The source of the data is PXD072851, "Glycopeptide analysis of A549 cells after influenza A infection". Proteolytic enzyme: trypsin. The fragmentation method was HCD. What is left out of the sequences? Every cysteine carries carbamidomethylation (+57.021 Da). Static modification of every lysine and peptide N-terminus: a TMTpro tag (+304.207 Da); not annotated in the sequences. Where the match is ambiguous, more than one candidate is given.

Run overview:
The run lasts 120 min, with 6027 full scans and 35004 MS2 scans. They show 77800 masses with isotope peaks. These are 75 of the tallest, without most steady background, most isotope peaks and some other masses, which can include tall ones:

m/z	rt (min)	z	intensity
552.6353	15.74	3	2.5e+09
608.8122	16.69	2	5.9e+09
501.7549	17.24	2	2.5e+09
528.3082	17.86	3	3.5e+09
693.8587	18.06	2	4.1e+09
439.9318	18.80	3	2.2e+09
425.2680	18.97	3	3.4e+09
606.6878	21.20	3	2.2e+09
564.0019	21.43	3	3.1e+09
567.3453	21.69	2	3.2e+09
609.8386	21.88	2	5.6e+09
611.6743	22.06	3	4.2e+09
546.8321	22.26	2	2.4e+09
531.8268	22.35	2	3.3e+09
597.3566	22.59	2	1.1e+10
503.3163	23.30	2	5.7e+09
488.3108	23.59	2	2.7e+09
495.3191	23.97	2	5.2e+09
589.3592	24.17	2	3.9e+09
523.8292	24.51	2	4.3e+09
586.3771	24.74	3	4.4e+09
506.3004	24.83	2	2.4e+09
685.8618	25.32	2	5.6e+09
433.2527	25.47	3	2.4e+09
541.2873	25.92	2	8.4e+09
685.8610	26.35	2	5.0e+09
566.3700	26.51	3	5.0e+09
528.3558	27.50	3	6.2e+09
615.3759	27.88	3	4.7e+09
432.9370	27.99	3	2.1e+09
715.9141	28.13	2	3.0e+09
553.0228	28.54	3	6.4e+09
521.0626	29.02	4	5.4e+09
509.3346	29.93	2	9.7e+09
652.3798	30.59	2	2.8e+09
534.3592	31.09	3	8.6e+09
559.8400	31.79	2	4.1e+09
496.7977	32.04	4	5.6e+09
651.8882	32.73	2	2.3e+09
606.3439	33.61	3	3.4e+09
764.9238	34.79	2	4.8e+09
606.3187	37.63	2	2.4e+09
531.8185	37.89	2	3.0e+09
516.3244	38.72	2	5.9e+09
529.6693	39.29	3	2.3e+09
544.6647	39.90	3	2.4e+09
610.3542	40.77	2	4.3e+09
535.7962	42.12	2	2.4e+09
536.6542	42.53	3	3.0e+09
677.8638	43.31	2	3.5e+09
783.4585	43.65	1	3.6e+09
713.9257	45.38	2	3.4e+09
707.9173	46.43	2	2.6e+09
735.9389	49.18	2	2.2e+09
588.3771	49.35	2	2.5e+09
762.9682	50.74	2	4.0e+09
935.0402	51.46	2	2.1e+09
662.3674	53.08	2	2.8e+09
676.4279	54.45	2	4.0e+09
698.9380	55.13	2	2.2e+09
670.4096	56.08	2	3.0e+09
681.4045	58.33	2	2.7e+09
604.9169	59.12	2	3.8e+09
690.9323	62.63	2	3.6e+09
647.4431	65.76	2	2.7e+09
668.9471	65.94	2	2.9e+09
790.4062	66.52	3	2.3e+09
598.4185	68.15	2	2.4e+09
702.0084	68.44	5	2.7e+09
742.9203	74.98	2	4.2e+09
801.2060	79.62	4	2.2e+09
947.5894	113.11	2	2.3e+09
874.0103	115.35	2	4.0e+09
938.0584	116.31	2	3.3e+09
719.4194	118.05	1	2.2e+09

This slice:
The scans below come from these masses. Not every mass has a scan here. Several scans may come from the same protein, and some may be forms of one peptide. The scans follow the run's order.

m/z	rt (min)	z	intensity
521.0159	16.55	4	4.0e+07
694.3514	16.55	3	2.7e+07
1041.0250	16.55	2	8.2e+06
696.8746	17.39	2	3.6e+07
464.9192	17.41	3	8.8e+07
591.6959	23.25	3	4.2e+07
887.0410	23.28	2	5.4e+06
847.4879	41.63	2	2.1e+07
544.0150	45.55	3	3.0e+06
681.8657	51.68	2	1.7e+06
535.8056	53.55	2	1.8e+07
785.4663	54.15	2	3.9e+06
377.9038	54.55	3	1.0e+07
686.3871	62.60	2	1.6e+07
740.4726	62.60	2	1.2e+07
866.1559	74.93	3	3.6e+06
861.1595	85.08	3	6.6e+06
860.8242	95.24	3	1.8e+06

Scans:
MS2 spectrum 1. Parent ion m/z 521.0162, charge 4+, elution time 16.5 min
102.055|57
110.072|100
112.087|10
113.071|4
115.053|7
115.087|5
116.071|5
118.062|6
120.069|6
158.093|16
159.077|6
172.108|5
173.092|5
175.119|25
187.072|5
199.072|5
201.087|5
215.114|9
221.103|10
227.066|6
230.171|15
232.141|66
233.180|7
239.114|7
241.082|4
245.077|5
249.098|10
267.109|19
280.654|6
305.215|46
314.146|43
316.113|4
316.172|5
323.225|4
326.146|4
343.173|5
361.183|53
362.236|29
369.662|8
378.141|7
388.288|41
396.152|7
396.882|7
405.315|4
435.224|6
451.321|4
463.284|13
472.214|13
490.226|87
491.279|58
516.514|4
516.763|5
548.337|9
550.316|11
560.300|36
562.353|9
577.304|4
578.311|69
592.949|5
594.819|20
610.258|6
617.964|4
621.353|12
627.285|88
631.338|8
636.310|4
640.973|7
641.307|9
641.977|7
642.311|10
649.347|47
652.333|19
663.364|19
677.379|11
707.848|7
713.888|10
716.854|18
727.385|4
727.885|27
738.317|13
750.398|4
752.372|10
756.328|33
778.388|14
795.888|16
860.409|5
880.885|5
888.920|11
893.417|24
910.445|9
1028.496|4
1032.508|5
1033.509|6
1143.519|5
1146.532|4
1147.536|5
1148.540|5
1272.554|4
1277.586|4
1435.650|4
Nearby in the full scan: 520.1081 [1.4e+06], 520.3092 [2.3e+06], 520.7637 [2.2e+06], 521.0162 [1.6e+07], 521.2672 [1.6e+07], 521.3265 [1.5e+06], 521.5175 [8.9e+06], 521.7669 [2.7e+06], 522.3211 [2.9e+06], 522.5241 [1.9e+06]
Peaks accounted for:
175.119 y1 +R
232.141 y2 +G
361.183 y3 +E
490.226 y4 +E
627.285 y5 +H
314.146 y5²⁺
756.328 y6 +E
594.819 y7²⁺ +K
396.882 y7³⁺
652.333 y8²⁺ +D
435.224 y8³⁺
716.854 y9²⁺ +E
752.372 y10²⁺ +A
795.888 y11²⁺ +S
860.409 y12²⁺ +E
362.236 b1 +G
491.279 b2 +E
578.311 b3 +S
649.347 b4 +A
778.388 b5 +E
893.417 b6 +D
663.364 b7²⁺ +K
727.885 b8²⁺ +E
636.310 b12³⁺
158.093 y1-NH3
215.114 y2-NH3
343.173 y3-H2O
472.214 y4-H2O
610.258 y5-NH3
738.317 y6-H2O
369.662 y6-H2O²⁺
707.848 y9-H2O²⁺
560.300 b3-H2O
631.338 b4-H2O
463.284 a2
550.316 a3
621.353 a4
750.398 a5
516.514 prec-H2O⁴⁺
516.763 prec-NH3⁴⁺
159.077 internal-SA
173.092 internal-AE-CO
187.072 internal-EG
201.087 internal-AE
227.066 internal-ED-H2O
239.114 internal-EH-CO
245.077 internal-ED
249.098 internal-EH-H2O
267.109 internal-EH
316.113 internal-AED
378.141 internal-EHE-H2O
396.152 internal-EHE
548.337 internal-DK
562.353 internal-KE
677.379 internal-EDK
102.055 imm. E
110.072 imm. H
112.087 imm. R-NH3
305.215 cleaved tag
Match: GESAEDKEHEEGR
Estimated confidence: 0.99
Competing matches: -
From: Hepatoma-derived growth factor-related protein 2 (HDGFL2, Q7Z4V5)

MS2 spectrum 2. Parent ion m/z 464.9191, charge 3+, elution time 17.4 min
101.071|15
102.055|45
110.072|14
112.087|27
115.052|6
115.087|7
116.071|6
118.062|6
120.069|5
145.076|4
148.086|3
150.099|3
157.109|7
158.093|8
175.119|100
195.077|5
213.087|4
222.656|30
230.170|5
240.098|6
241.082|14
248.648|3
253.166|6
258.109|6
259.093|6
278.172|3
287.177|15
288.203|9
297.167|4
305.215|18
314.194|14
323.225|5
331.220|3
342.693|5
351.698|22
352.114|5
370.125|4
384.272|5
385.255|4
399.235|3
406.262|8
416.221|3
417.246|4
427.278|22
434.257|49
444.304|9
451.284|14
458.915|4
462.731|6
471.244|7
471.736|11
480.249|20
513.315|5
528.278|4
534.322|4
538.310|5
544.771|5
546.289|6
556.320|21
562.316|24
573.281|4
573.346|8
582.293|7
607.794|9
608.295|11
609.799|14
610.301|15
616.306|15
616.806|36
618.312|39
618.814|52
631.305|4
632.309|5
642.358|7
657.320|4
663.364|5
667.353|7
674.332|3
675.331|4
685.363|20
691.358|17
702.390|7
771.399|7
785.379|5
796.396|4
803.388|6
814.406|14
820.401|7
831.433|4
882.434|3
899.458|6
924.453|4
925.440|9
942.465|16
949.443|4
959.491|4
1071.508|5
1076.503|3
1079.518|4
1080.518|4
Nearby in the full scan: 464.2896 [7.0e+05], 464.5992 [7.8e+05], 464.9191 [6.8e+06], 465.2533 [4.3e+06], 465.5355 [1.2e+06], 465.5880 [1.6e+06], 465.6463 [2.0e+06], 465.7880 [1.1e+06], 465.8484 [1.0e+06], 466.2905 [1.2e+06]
Peaks accounted for:
175.119 y1 +R
331.220 y2 +R
444.304 y3 +L
222.656 y3²⁺
573.346 y4 +E
287.177 y4²⁺
702.390 y5 +E
351.698 y5²⁺
831.433 y6 +E
416.221 y6²⁺
959.491 y7 +Q
480.249 y7²⁺
434.257 b1 +E
562.316 b2 +Q
691.358 b3 +E
820.401 b4 +E
949.443 b5 +E
157.109 y1-H2O
158.093 y1-NH3
314.194 y2-NH3
427.278 y3-NH3
556.320 y4-NH3
278.172 y4-H2O²⁺
685.363 y5-NH3
342.693 y5-H2O²⁺
814.406 y6-NH3
942.465 y7-NH3
471.244 y7-H2O²⁺
471.736 y7-NH3²⁺
674.332 b3-NH3
406.262 a1
534.322 a2
663.364 a3
458.915 prec-H2O³⁺
240.098 internal-QE-H2O
241.082 internal-EE-H2O
258.109 internal-QE
259.093 internal-EE
399.235 internal-ELR
528.278 internal-EELR
101.071 imm. Q
102.055 imm. E
112.087 imm. R-NH3
305.215 cleaved tag
Match: EQEEELRR
Estimated confidence: 0.99
Competing matches: -
From: Hepatoma-derived growth factor-related protein 2 (HDGFL2, Q7Z4V5)

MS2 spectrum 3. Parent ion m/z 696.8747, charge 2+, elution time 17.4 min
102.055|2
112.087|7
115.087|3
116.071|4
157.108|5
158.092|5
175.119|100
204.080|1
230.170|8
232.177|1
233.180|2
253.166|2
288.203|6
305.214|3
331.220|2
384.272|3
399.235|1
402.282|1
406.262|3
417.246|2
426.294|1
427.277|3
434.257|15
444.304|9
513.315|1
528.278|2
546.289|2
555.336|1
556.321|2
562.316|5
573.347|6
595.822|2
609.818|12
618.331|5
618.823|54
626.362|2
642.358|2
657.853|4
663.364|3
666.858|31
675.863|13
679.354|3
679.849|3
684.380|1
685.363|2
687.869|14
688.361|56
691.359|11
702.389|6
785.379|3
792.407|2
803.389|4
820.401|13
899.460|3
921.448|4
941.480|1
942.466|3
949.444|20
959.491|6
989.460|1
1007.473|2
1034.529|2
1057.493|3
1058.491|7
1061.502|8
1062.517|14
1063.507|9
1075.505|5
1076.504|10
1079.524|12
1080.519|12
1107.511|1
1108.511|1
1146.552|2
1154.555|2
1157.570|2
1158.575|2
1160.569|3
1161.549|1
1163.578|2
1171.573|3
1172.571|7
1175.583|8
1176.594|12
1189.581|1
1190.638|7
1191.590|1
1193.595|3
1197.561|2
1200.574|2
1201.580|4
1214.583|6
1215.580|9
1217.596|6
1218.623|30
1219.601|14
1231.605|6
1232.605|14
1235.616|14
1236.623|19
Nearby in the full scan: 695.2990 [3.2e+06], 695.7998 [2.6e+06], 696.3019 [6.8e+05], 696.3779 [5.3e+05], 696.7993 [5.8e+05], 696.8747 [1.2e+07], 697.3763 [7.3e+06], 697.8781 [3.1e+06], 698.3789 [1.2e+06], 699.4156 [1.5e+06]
The same neutral mass as scan 2, in a different charge state and at about the same time. The peaks in common include scan 2's b4, b5, y1, y2, y3, y4, y5 and y7.
Peaks accounted for:
175.119 y1 +R
331.220 y2 +R
444.304 y3 +L
573.347 y4 +E
702.389 y5 +E
959.491 y7 +QE
434.257 b1 +E
562.316 b2 +Q
691.359 b3 +E
820.401 b4 +E
949.444 b5 +E
1218.623 b7 +LR
609.818 b7²⁺
157.108 y1-H2O
158.092 y1-NH3
426.294 y3-H2O
427.277 y3-NH3
555.336 y4-H2O
556.321 y4-NH3
684.380 y5-H2O
685.363 y5-NH3
941.480 y7-H2O
942.466 y7-NH3
406.262 a1
663.364 a3
792.407 a4
921.448 a5
1190.638 a7
687.869 prec-H2O²⁺
688.361 prec-NH3²⁺
399.235 internal-ELR
528.278 internal-EELR
102.055 imm. E
112.087 imm. R-NH3
305.214 cleaved tag
Match: EQEEELRR
Estimated confidence: 0.99
Competing matches: -
From: Hepatoma-derived growth factor-related protein 2 (HDGFL2, Q7Z4V5)

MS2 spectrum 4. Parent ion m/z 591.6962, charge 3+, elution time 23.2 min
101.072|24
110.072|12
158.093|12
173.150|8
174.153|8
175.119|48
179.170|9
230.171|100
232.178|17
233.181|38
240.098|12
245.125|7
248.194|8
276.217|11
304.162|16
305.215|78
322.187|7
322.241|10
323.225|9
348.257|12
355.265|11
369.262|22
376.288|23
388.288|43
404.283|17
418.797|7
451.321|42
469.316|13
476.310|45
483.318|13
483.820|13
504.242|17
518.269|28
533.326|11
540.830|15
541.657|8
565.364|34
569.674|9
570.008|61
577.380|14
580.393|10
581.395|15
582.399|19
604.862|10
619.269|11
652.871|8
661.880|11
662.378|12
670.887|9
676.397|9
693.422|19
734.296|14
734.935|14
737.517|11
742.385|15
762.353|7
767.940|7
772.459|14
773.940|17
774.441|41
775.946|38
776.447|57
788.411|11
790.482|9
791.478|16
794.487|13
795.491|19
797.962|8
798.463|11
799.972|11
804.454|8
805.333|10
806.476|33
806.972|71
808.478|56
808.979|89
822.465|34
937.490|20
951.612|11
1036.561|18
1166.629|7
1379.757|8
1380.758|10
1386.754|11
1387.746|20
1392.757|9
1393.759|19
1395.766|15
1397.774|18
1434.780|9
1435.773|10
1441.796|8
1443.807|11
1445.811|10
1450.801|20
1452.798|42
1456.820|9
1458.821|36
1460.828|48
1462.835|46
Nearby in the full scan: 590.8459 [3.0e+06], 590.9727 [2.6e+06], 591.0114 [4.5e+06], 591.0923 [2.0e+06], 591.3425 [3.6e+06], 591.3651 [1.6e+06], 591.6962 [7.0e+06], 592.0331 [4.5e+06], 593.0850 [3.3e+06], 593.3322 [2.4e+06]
Peaks accounted for:
451.321 y1 +K
565.364 y2 +N
693.422 y3 +Q
822.465 y4 +E
937.490 y5 +D
1036.561 y6 +V
737.517 b1 +K
369.262 b1²⁺
418.797 b2²⁺ +V
951.612 b3 +D
476.310 b3²⁺
540.830 b4²⁺ +E
604.862 b5²⁺ +Q
661.880 b6²⁺ +N
676.397 y3-NH3
804.454 y4-H2O
652.871 b6-H2O²⁺
101.072 imm. Q
305.215 cleaved tag
662.378 b6²⁺ iso1
Match: KVDEQNK
Estimated confidence: 0.99
Competing matches: -
From: Unconventional myosin-Va (MYO5A, Q9Y4I1)

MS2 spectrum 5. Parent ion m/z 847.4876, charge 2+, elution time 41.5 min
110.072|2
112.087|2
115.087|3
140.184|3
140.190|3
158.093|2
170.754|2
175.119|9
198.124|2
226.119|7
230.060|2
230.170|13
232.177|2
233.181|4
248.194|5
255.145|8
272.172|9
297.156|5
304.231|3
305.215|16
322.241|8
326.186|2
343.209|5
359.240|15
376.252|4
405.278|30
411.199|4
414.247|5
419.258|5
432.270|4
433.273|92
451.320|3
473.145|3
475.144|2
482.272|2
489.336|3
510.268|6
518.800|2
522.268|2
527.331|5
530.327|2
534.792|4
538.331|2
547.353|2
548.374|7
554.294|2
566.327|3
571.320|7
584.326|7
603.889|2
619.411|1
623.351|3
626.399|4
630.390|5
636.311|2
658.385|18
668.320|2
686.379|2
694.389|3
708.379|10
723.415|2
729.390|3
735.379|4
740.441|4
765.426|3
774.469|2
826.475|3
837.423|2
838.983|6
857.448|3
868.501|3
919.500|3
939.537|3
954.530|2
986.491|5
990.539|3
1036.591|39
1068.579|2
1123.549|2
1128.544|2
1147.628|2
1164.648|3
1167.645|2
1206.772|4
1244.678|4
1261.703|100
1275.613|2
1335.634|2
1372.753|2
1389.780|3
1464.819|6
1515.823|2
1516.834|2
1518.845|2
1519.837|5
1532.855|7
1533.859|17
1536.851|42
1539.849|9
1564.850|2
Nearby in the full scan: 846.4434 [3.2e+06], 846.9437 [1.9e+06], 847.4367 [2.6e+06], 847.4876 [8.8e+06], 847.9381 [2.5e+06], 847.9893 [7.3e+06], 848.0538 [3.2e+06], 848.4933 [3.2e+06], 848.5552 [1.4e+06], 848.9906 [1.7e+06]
Peaks accounted for:
175.119 y1 +R
272.172 y2 +P
343.209 y3 +A
414.247 y4 +A
527.331 y5 +L
626.399 y6 +V
740.441 y7 +N
868.501 y8 +Q
939.537 y9 +A
1036.591 y10 +P
518.800 y10²⁺
1164.648 y11 +Q
1261.703 y12 +P
433.273 b1 +Q
530.327 b2 +P
658.385 b3 +Q
826.475 b5 +PA
954.530 b6 +Q
1068.579 b7 +N
1167.645 b8 +V
158.093 y1-NH3
255.145 y2-NH3
326.186 y3-NH3
723.415 y7-NH3
1147.628 y11-NH3
1244.678 y12-NH3
405.278 a1
630.390 a3
838.983 prec-NH3²⁺
198.124 internal-PQ-CO
226.119 internal-PQ
297.156 internal-QPA
411.199 internal-PAQN
510.268 internal-PAQNV
522.268 internal-PQPAQ
623.351 internal-PAQNVL
636.311 internal-PQPAQN
112.087 imm. R-NH3
305.215 cleaved tag
Match: QPQPAQNVLAAPR
Estimated confidence: 0.99
Competing matches: -
From: DNA-directed RNA polymerase II subunit GRINL1A, isoforms 4/5 (POLR2M, Q6EEV4)

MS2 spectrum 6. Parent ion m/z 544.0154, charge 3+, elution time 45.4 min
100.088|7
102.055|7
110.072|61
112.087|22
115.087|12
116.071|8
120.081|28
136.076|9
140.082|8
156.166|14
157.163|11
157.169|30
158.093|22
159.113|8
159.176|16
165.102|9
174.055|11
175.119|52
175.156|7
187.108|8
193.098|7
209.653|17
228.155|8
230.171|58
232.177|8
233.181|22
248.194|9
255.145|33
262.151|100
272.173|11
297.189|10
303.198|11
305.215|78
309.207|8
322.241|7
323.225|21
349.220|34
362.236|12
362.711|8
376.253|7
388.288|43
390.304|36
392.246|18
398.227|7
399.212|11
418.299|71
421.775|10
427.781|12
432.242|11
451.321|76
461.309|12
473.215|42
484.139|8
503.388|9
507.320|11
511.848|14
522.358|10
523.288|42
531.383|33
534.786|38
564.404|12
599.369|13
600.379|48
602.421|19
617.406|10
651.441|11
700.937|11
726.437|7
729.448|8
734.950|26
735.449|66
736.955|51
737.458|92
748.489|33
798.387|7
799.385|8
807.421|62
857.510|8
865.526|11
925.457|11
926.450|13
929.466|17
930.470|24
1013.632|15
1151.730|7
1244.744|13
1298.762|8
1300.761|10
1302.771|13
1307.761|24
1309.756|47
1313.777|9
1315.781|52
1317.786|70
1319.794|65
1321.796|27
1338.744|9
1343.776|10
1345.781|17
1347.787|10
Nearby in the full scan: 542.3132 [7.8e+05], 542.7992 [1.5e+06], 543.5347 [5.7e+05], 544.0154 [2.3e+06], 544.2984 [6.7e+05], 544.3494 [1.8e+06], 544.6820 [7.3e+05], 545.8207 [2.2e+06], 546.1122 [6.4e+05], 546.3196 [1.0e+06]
Peaks accounted for:
451.321 y1 +K
564.404 y2 +L
651.441 y3 +S
748.489 y4 +P
1013.632 y7 +PPA
507.320 y7²⁺
362.236 b1 +G
461.309 b2 +V
617.406 b3 +R
309.207 b3²⁺
1151.730 y8-H2O
600.379 b3-NH3
349.220 b4-NH3²⁺
865.526 b6-NH3
112.087 imm. R-NH3
305.215 cleaved tag
Match: GVRPPAPSLK
Estimated confidence: 0.90
Competing matches: -
From: Sortilin-related receptor (SORL1, Q92673)

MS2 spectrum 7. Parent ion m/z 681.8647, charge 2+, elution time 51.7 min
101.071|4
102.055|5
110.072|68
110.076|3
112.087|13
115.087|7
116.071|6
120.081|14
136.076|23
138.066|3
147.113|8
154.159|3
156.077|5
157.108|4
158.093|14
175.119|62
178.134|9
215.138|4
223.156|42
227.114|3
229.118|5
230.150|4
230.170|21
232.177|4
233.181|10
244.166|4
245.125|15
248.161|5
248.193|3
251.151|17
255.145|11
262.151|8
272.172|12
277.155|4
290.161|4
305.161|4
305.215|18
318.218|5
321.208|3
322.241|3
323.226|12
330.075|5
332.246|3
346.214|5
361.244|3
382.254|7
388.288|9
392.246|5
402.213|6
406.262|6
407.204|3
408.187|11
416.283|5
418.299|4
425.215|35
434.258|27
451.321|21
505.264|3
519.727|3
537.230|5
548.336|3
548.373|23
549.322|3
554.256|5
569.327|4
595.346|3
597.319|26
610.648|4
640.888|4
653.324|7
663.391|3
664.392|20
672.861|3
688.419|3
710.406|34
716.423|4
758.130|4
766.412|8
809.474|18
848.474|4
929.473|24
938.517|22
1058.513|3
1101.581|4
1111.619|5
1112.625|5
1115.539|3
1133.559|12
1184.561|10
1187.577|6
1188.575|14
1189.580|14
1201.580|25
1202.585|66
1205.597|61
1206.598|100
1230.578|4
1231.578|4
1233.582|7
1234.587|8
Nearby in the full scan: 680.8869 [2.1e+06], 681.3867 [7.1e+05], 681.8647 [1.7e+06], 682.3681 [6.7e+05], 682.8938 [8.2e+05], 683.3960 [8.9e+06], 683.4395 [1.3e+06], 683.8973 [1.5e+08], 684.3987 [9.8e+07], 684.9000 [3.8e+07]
Peaks accounted for:
175.119 y1 +R
262.151 y2 +S
425.215 y3 +Y
554.256 y4 +E
653.324 y5 +V
766.412 y6 +I
929.473 y7 +Y
434.258 b1 +E
597.319 b2 +Y
710.406 b3 +I
809.474 b4 +V
938.517 b5 +E
1101.581 b6 +Y
157.108 y1-H2O
158.093 y1-NH3
245.125 y2-NH3
407.204 y3-H2O
408.187 y3-NH3
537.230 y4-NH3
406.262 a1
569.327 a2
672.861 prec-H2O²⁺
505.264 internal-YIVE
102.055 imm. E
112.087 imm. R-NH3
136.076 imm. Y
305.215 cleaved tag
Match: EYIVEYSR
Estimated confidence: 0.99
Competing matches: -
From: Sortilin-related receptor (SORL1, Q92673)

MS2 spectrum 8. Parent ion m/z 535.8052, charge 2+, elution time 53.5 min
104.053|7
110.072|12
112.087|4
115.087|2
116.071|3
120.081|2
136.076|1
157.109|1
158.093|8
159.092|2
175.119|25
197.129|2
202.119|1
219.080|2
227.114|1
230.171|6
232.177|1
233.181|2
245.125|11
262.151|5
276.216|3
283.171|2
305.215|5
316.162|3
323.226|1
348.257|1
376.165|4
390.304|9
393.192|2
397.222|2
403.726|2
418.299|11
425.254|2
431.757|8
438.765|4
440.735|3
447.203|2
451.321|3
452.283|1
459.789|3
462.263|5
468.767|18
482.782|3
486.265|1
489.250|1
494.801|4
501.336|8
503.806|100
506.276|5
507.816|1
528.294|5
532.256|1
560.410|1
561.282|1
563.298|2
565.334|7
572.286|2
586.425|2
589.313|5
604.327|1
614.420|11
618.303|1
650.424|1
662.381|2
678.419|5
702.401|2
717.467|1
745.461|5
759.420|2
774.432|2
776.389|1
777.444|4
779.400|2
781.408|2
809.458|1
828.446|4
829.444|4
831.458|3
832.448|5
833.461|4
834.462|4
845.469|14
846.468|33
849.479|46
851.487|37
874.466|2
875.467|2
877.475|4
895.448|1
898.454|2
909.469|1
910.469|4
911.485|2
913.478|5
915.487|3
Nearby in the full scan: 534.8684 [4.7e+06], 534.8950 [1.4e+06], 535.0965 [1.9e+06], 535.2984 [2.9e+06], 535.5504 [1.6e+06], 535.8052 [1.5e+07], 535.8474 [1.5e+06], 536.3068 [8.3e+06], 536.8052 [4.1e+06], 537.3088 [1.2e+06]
Peaks accounted for: none
Match: unassigned

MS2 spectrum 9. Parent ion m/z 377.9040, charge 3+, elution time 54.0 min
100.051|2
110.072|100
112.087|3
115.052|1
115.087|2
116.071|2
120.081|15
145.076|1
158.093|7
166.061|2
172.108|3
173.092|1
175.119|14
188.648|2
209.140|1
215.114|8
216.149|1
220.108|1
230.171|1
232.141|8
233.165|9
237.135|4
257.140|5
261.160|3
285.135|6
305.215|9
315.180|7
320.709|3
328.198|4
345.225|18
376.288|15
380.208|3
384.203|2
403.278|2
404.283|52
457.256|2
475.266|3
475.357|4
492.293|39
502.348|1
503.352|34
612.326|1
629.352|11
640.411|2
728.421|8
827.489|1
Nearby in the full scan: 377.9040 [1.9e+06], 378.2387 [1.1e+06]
Peaks accounted for:
175.119 y1 +R
232.141 y2 +G
345.225 y3 +L
492.293 y4 +F
629.352 y5 +H
315.180 y5²⁺
728.421 y6 +V
404.283 b1 +V
503.352 b2 +V
640.411 b3 +H
320.709 b3²⁺
158.093 y1-NH3
215.114 y2-NH3
328.198 y3-NH3
475.266 y4-NH3
612.326 y5-NH3
376.288 a1
475.357 a2
209.140 internal-VH-CO
233.165 internal-FL-CO
237.135 internal-VH
257.140 internal-HF-CO
261.160 internal-FL
285.135 internal-HF
384.203 internal-VHF
110.072 imm. H
112.087 imm. R-NH3
120.081 imm. F
305.215 cleaved tag
Match: VVHFLGR
Estimated confidence: 0.99
Competing matches: -
From: Glycogenin-1 (GYG1, P46976)

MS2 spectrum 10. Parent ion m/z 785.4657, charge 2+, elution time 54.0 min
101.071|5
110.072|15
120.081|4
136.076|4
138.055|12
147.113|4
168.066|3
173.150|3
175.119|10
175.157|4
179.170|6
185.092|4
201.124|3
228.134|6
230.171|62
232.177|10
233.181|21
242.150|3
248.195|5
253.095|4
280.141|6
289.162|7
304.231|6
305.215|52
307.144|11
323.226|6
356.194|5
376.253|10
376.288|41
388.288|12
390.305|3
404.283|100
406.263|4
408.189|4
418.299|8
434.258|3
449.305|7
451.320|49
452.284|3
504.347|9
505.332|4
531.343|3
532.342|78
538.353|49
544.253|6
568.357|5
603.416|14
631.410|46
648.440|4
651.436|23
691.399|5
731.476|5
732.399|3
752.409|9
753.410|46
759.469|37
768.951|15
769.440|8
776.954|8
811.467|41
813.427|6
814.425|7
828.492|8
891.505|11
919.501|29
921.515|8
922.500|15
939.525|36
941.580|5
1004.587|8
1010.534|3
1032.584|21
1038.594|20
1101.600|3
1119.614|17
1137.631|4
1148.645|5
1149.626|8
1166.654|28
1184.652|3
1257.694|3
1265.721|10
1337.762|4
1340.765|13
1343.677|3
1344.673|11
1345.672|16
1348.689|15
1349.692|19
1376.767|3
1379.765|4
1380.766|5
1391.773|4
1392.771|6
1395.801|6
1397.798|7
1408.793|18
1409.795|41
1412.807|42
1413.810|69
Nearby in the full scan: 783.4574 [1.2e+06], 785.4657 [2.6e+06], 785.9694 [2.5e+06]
Peaks accounted for:
451.320 y1 +K
538.353 y2 +S
651.436 y3 +L
811.467 y4 +C
939.525 y5 +Q
1038.594 y6 +V
1166.654 y7 +Q
404.283 b1 +V
532.342 b2 +Q
631.410 b3 +V
759.469 b4 +Q
919.501 b5 +C
1032.584 b6 +L
1119.614 b7 +S
921.515 y5-H2O
922.500 y5-NH3
1148.645 y7-H2O
1149.626 y7-NH3
1101.600 b7-H2O
376.288 a1
504.347 a2
603.416 a3
731.476 a4
891.505 a5
1004.587 a6
776.954 prec-NH3²⁺
201.124 internal-LS
228.134 internal-QV
356.194 internal-QVQ
101.071 imm. Q
305.215 cleaved tag
Match: VQVQCLSK
Estimated confidence: 0.99
Competing matches: -
From: Sortilin-related receptor (SORL1, Q92673)

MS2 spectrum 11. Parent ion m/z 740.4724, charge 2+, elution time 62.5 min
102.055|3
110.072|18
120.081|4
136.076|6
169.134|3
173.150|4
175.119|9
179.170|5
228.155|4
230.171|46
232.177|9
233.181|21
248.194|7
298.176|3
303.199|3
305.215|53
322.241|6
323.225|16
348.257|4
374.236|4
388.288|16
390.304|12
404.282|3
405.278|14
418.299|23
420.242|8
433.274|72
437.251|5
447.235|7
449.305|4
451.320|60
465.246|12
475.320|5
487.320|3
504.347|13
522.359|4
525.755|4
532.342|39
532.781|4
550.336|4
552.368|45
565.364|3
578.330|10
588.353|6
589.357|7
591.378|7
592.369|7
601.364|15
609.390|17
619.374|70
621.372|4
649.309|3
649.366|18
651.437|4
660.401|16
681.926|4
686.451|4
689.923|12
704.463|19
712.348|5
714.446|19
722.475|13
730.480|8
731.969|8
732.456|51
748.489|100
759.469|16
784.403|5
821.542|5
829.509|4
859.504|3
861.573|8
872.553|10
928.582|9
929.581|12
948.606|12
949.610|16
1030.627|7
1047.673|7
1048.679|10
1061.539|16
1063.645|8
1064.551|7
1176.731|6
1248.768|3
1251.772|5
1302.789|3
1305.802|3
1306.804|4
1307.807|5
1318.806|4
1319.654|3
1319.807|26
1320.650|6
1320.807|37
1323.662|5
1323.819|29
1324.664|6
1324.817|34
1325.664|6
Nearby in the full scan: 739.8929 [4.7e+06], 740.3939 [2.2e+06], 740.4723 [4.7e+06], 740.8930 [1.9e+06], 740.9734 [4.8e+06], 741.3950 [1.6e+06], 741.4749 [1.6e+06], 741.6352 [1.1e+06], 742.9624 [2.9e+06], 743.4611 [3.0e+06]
Peaks accounted for:
451.320 y1 +K
552.368 y2 +T
651.437 y3 +V
748.489 y4 +P
861.573 y5 +L
948.606 y6 +S
1047.673 y7 +V
433.274 b1 +Q
532.342 b2 +V
619.374 b3 +S
732.456 b4 +L
829.509 b5 +P
928.582 b6 +V
730.480 y4-H2O
601.364 b3-H2O
714.446 b4-H2O
405.278 a1
504.347 a2
591.378 a3
704.463 a4
298.176 internal-SLP
305.215 cleaved tag
Match: QVSLPVTK
Estimated confidence: 0.99
Competing matches: -
From: Disabled homolog 2 (DAB2, P98082)

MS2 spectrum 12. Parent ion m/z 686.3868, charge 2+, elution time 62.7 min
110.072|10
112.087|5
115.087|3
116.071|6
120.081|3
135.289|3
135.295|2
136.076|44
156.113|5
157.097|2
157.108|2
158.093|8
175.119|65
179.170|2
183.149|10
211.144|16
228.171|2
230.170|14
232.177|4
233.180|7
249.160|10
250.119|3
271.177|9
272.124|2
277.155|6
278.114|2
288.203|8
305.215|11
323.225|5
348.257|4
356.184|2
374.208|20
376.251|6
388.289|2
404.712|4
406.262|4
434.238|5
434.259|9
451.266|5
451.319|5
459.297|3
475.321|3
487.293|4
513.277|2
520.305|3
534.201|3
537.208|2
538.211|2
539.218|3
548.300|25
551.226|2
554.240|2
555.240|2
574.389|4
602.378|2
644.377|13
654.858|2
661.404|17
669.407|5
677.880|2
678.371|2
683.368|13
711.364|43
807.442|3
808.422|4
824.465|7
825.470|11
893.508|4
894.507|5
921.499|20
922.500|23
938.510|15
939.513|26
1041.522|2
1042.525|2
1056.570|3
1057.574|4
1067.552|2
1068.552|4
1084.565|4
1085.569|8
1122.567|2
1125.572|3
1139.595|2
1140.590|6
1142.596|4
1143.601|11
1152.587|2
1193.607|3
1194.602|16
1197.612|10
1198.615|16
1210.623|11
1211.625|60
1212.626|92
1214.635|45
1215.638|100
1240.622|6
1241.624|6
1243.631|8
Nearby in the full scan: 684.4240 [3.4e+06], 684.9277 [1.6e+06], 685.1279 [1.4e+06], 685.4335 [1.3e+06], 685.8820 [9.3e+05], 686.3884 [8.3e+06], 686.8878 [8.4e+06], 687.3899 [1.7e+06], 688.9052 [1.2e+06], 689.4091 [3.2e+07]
Peaks accounted for:
175.119 y1 +R
288.203 y2 +I
451.266 y3 +Y
661.404 y5 +PL
824.465 y6 +Y
938.510 y7 +N
434.259 b1 +E
548.300 b2 +N
711.364 b3 +Y
808.422 b4 +P
921.499 b5 +L
1084.565 b6 +Y
157.108 y1-H2O
158.093 y1-NH3
271.177 y2-NH3
434.238 y3-NH3
644.377 y5-NH3
807.442 y6-NH3
406.262 a1
520.305 a2
683.368 a3
893.508 a5
1056.570 a6
374.208 internal-YPL
487.293 internal-PLYI
112.087 imm. R-NH3
136.076 imm. Y
305.215 cleaved tag
922.500 b5 iso1
Match: ENYPLYIR
Estimated confidence: 0.99
Competing matches: -
From: Trafficking protein particle complex subunit 2-like protein (TRAPPC2L, Q9UL33)

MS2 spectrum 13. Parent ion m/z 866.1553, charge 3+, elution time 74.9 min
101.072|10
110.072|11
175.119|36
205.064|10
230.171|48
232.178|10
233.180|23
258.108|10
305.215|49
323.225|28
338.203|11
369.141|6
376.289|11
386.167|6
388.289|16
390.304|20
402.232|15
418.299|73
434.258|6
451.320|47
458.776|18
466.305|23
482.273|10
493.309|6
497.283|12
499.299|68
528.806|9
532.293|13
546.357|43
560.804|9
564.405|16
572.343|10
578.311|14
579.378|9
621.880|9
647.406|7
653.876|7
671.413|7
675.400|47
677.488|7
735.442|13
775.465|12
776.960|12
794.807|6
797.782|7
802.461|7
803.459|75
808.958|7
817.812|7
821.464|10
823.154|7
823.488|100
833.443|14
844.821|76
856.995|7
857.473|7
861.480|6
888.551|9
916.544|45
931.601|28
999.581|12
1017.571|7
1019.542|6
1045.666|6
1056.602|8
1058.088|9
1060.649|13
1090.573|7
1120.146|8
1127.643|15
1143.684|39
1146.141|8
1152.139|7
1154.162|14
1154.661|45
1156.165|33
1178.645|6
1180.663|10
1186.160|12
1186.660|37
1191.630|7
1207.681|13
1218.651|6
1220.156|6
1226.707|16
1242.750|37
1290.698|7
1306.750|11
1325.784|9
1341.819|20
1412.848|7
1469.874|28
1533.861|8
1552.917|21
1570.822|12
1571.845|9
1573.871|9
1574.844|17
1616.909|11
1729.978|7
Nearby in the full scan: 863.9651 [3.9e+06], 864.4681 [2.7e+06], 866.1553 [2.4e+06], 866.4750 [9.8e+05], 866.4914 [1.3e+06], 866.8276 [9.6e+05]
Peaks accounted for:
175.119 y1 +R
499.299 y4 +PNI
931.601 y5 +K
466.305 y5²⁺
1060.649 y6 +E
1207.681 y7 +M(ox)
1306.750 y8 +V
653.876 y8²⁺
418.299 b1 +L
546.357 b2 +Q
675.400 b3 +E
803.459 b4 +Q
916.544 b5 +L
1191.630 b8 +M(ox)GA
1290.698 b9 +V
482.273 y4-NH3
1143.684 y7-CH4SO
1242.750 y8-CH4SO
621.880 y8-CH4SO²⁺
1341.819 y9-CH4SO
1412.848 y10-CH4SO
1469.874 y11-CH4SO
1616.909 y12-CH4SO
999.581 b6-CH4SO
1056.602 b7-CH4SO
1127.643 b8-CH4SO
1226.707 b9-CH4SO
1325.784 b10-CH4SO
390.304 a1
647.406 a3
775.465 a4
888.551 a5
844.821 prec-CH4SO³⁺
386.167 internal-QEQ
101.072 imm. Q
305.215 cleaved tag
Match: LQEQLM(ox)GAVVM(ox)EKPNIR
Estimated confidence: 0.99
Competing matches: -
From: Vacuolar protein sorting-associated protein 4A (VPS4A, Q9UN37)

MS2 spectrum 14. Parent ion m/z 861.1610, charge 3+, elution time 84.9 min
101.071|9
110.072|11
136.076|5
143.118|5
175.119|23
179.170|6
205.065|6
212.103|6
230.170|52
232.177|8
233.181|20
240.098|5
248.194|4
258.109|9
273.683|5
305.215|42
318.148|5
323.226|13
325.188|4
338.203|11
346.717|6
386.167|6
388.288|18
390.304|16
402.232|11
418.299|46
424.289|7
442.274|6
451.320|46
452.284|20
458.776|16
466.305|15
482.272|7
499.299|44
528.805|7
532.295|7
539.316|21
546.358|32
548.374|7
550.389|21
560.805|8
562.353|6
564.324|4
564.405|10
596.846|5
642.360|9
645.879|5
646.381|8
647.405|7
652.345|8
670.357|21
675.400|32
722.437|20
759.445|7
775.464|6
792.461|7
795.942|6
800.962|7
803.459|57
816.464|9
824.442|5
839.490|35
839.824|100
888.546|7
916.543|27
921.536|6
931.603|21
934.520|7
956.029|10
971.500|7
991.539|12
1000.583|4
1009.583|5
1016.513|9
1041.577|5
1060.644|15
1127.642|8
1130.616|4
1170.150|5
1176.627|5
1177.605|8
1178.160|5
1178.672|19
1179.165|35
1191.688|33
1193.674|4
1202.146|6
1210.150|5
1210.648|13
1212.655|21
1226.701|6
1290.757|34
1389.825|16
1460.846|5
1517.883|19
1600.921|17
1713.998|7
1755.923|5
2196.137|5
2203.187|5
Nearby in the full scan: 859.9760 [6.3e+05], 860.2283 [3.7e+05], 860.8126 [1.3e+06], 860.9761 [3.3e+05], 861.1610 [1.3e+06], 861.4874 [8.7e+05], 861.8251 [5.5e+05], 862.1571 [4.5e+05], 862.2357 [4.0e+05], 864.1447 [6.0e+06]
Peaks accounted for:
175.119 y1 +R
499.299 y4 +PNI
931.603 y5 +K
466.305 y5²⁺
1060.644 y6 +E
1191.688 y7 +M
1290.757 y8 +V
645.879 y8²⁺
1389.825 y9 +V
1517.883 y11 +GA
759.445 y11²⁺
418.299 b1 +L
546.358 b2 +Q
675.400 b3 +E
803.459 b4 +Q
916.543 b5 +L
1041.577 b13²⁺
482.272 y4-NH3
1600.921 y12-CH4SO
824.442 y12-NH3²⁺
1713.998 y13-CH4SO
1127.642 b8-CH4SO
1226.701 b9-CH4SO
390.304 a1
647.405 a3
775.464 a4
888.546 a5
839.490 prec-CH4SO³⁺
318.148 internal-LM(ox)G
325.188 internal-PNI
386.167 internal-QEQ
792.461 internal-VMEK
101.071 imm. Q
305.215 cleaved tag
646.381 y8²⁺ iso1
839.824 prec-CH4SO³⁺ iso1
Match: LQEQLM(ox)GAVVMEKPNIR as its M+1 isotope
Estimated confidence: 0.99
Competing matches: -
From: Vacuolar protein sorting-associated protein 4A (VPS4A, Q9UN37)

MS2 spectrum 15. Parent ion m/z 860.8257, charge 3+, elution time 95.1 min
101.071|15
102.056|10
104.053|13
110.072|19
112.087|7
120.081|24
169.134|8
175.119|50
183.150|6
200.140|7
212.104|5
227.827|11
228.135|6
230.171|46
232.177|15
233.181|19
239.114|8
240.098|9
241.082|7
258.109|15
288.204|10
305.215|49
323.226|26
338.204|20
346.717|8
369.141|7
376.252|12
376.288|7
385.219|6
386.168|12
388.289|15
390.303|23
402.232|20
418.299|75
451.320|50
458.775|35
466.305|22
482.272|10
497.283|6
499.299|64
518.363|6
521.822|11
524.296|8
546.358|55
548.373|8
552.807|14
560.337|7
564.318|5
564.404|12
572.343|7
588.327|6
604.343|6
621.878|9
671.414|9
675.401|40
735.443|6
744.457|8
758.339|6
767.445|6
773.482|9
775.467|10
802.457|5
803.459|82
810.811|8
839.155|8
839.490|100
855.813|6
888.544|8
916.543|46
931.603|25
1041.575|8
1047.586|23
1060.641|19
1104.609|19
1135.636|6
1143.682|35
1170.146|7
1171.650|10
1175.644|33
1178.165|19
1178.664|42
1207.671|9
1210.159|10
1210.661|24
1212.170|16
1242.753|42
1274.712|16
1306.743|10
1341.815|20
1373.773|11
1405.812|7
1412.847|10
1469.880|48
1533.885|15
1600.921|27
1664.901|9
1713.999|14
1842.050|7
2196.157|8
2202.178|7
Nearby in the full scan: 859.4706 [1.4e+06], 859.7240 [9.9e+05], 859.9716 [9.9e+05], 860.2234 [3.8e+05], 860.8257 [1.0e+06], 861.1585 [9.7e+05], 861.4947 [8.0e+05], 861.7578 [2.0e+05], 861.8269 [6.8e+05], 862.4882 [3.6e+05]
Relative to scan 13, the neutral mass is about 15.99 Da lighter. Recurring here: scan 13's b5, y1, y4, y5, y5²⁺, y6, y7 and y8. Shifted by that mass: scan 13's b8 to 1175.644, b9 to 1274.712.
Peaks accounted for:
175.119 y1 +R
288.204 y2 +I
499.299 y4 +PN
931.603 y5 +K
466.305 y5²⁺
1060.641 y6 +E
1207.671 y7 +M(ox)
604.343 y7²⁺
1306.743 y8 +V
1405.812 y9 +V
1533.885 y11 +GA
767.445 y11²⁺
418.299 b1 +L
546.358 b2 +Q
675.401 b3 +E
803.459 b4 +Q
916.543 b5 +L
1047.586 b6 +M
1104.609 b7 +G
1175.644 b8 +A
1274.712 b9 +V
1373.773 b10 +V
1041.575 b13²⁺ +M(ox)EK
385.219 y3-NH3
482.272 y4-NH3
521.822 y6-H2O²⁺
1143.682 y7-CH4SO
572.343 y7-CH4SO²⁺
1242.753 y8-CH4SO
1341.815 y9-CH4SO
1469.880 y11-CH4SO
735.443 y11-CH4SO²⁺
1600.921 y12-CH4SO
1713.999 y13-CH4SO
1842.050 y14-CH4SO
390.303 a1
518.363 a2
775.467 a4
888.544 a5
839.490 prec-CH4SO³⁺
228.135 internal-GAV
386.168 internal-QEQ
101.071 imm. Q
102.056 imm. E
104.053 imm. M
112.087 imm. R-NH3
305.215 cleaved tag
Match: LQEQLMGAVVM(ox)EKPNIR
Estimated confidence: 0.99
Competing matches: -
From: Vacuolar protein sorting-associated protein 4A (VPS4A, Q9UN37)

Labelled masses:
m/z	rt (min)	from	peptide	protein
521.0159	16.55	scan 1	GESAEDKEHEEGR	HDGFL2
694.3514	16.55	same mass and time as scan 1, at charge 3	GESAEDKEHEEGR	HDGFL2
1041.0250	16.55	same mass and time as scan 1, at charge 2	GESAEDKEHEEGR	HDGFL2
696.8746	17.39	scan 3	EQEEELRR	HDGFL2
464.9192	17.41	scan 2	EQEEELRR	HDGFL2
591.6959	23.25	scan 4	KVDEQNK	MYO5A
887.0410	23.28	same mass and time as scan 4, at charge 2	KVDEQNK	MYO5A
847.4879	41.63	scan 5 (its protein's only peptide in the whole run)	QPQPAQNVLAAPR	POLR2M (rests on one peptide)
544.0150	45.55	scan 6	GVRPPAPSLK	SORL1
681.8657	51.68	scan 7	EYIVEYSR	SORL1
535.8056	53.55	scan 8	unknown	-
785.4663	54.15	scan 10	VQVQCLSK	SORL1
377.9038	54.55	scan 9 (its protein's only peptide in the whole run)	VVHFLGR	GYG1 (rests on one peptide)
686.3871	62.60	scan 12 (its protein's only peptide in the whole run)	ENYPLYIR	TRAPPC2L (rests on one peptide)
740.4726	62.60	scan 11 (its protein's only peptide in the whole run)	QVSLPVTK	DAB2 (rests on one peptide)
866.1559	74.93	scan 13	LQEQLM(ox)GAVVM(ox)EKPNIR	VPS4A
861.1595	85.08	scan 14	LQEQLM(ox)GAVVMEKPNIR as its M+1 isotope	VPS4A
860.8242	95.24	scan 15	LQEQLMGAVVM(ox)EKPNIR	VPS4A

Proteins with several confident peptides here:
- Scans 1, 2 and 3: 2 peptides of Hepatoma-derived growth factor-related protein 2 (HDGFL2, Q7Z4V5). These scans cover residues 334-341 and 611-623 of its 671 residues.
- Scans 6, 7 and 10: 3 peptides of Sortilin-related receptor (SORL1, Q92673). These scans cover residues 1627-1634, 1685-1692 and 1840-1849 of its 2214 residues.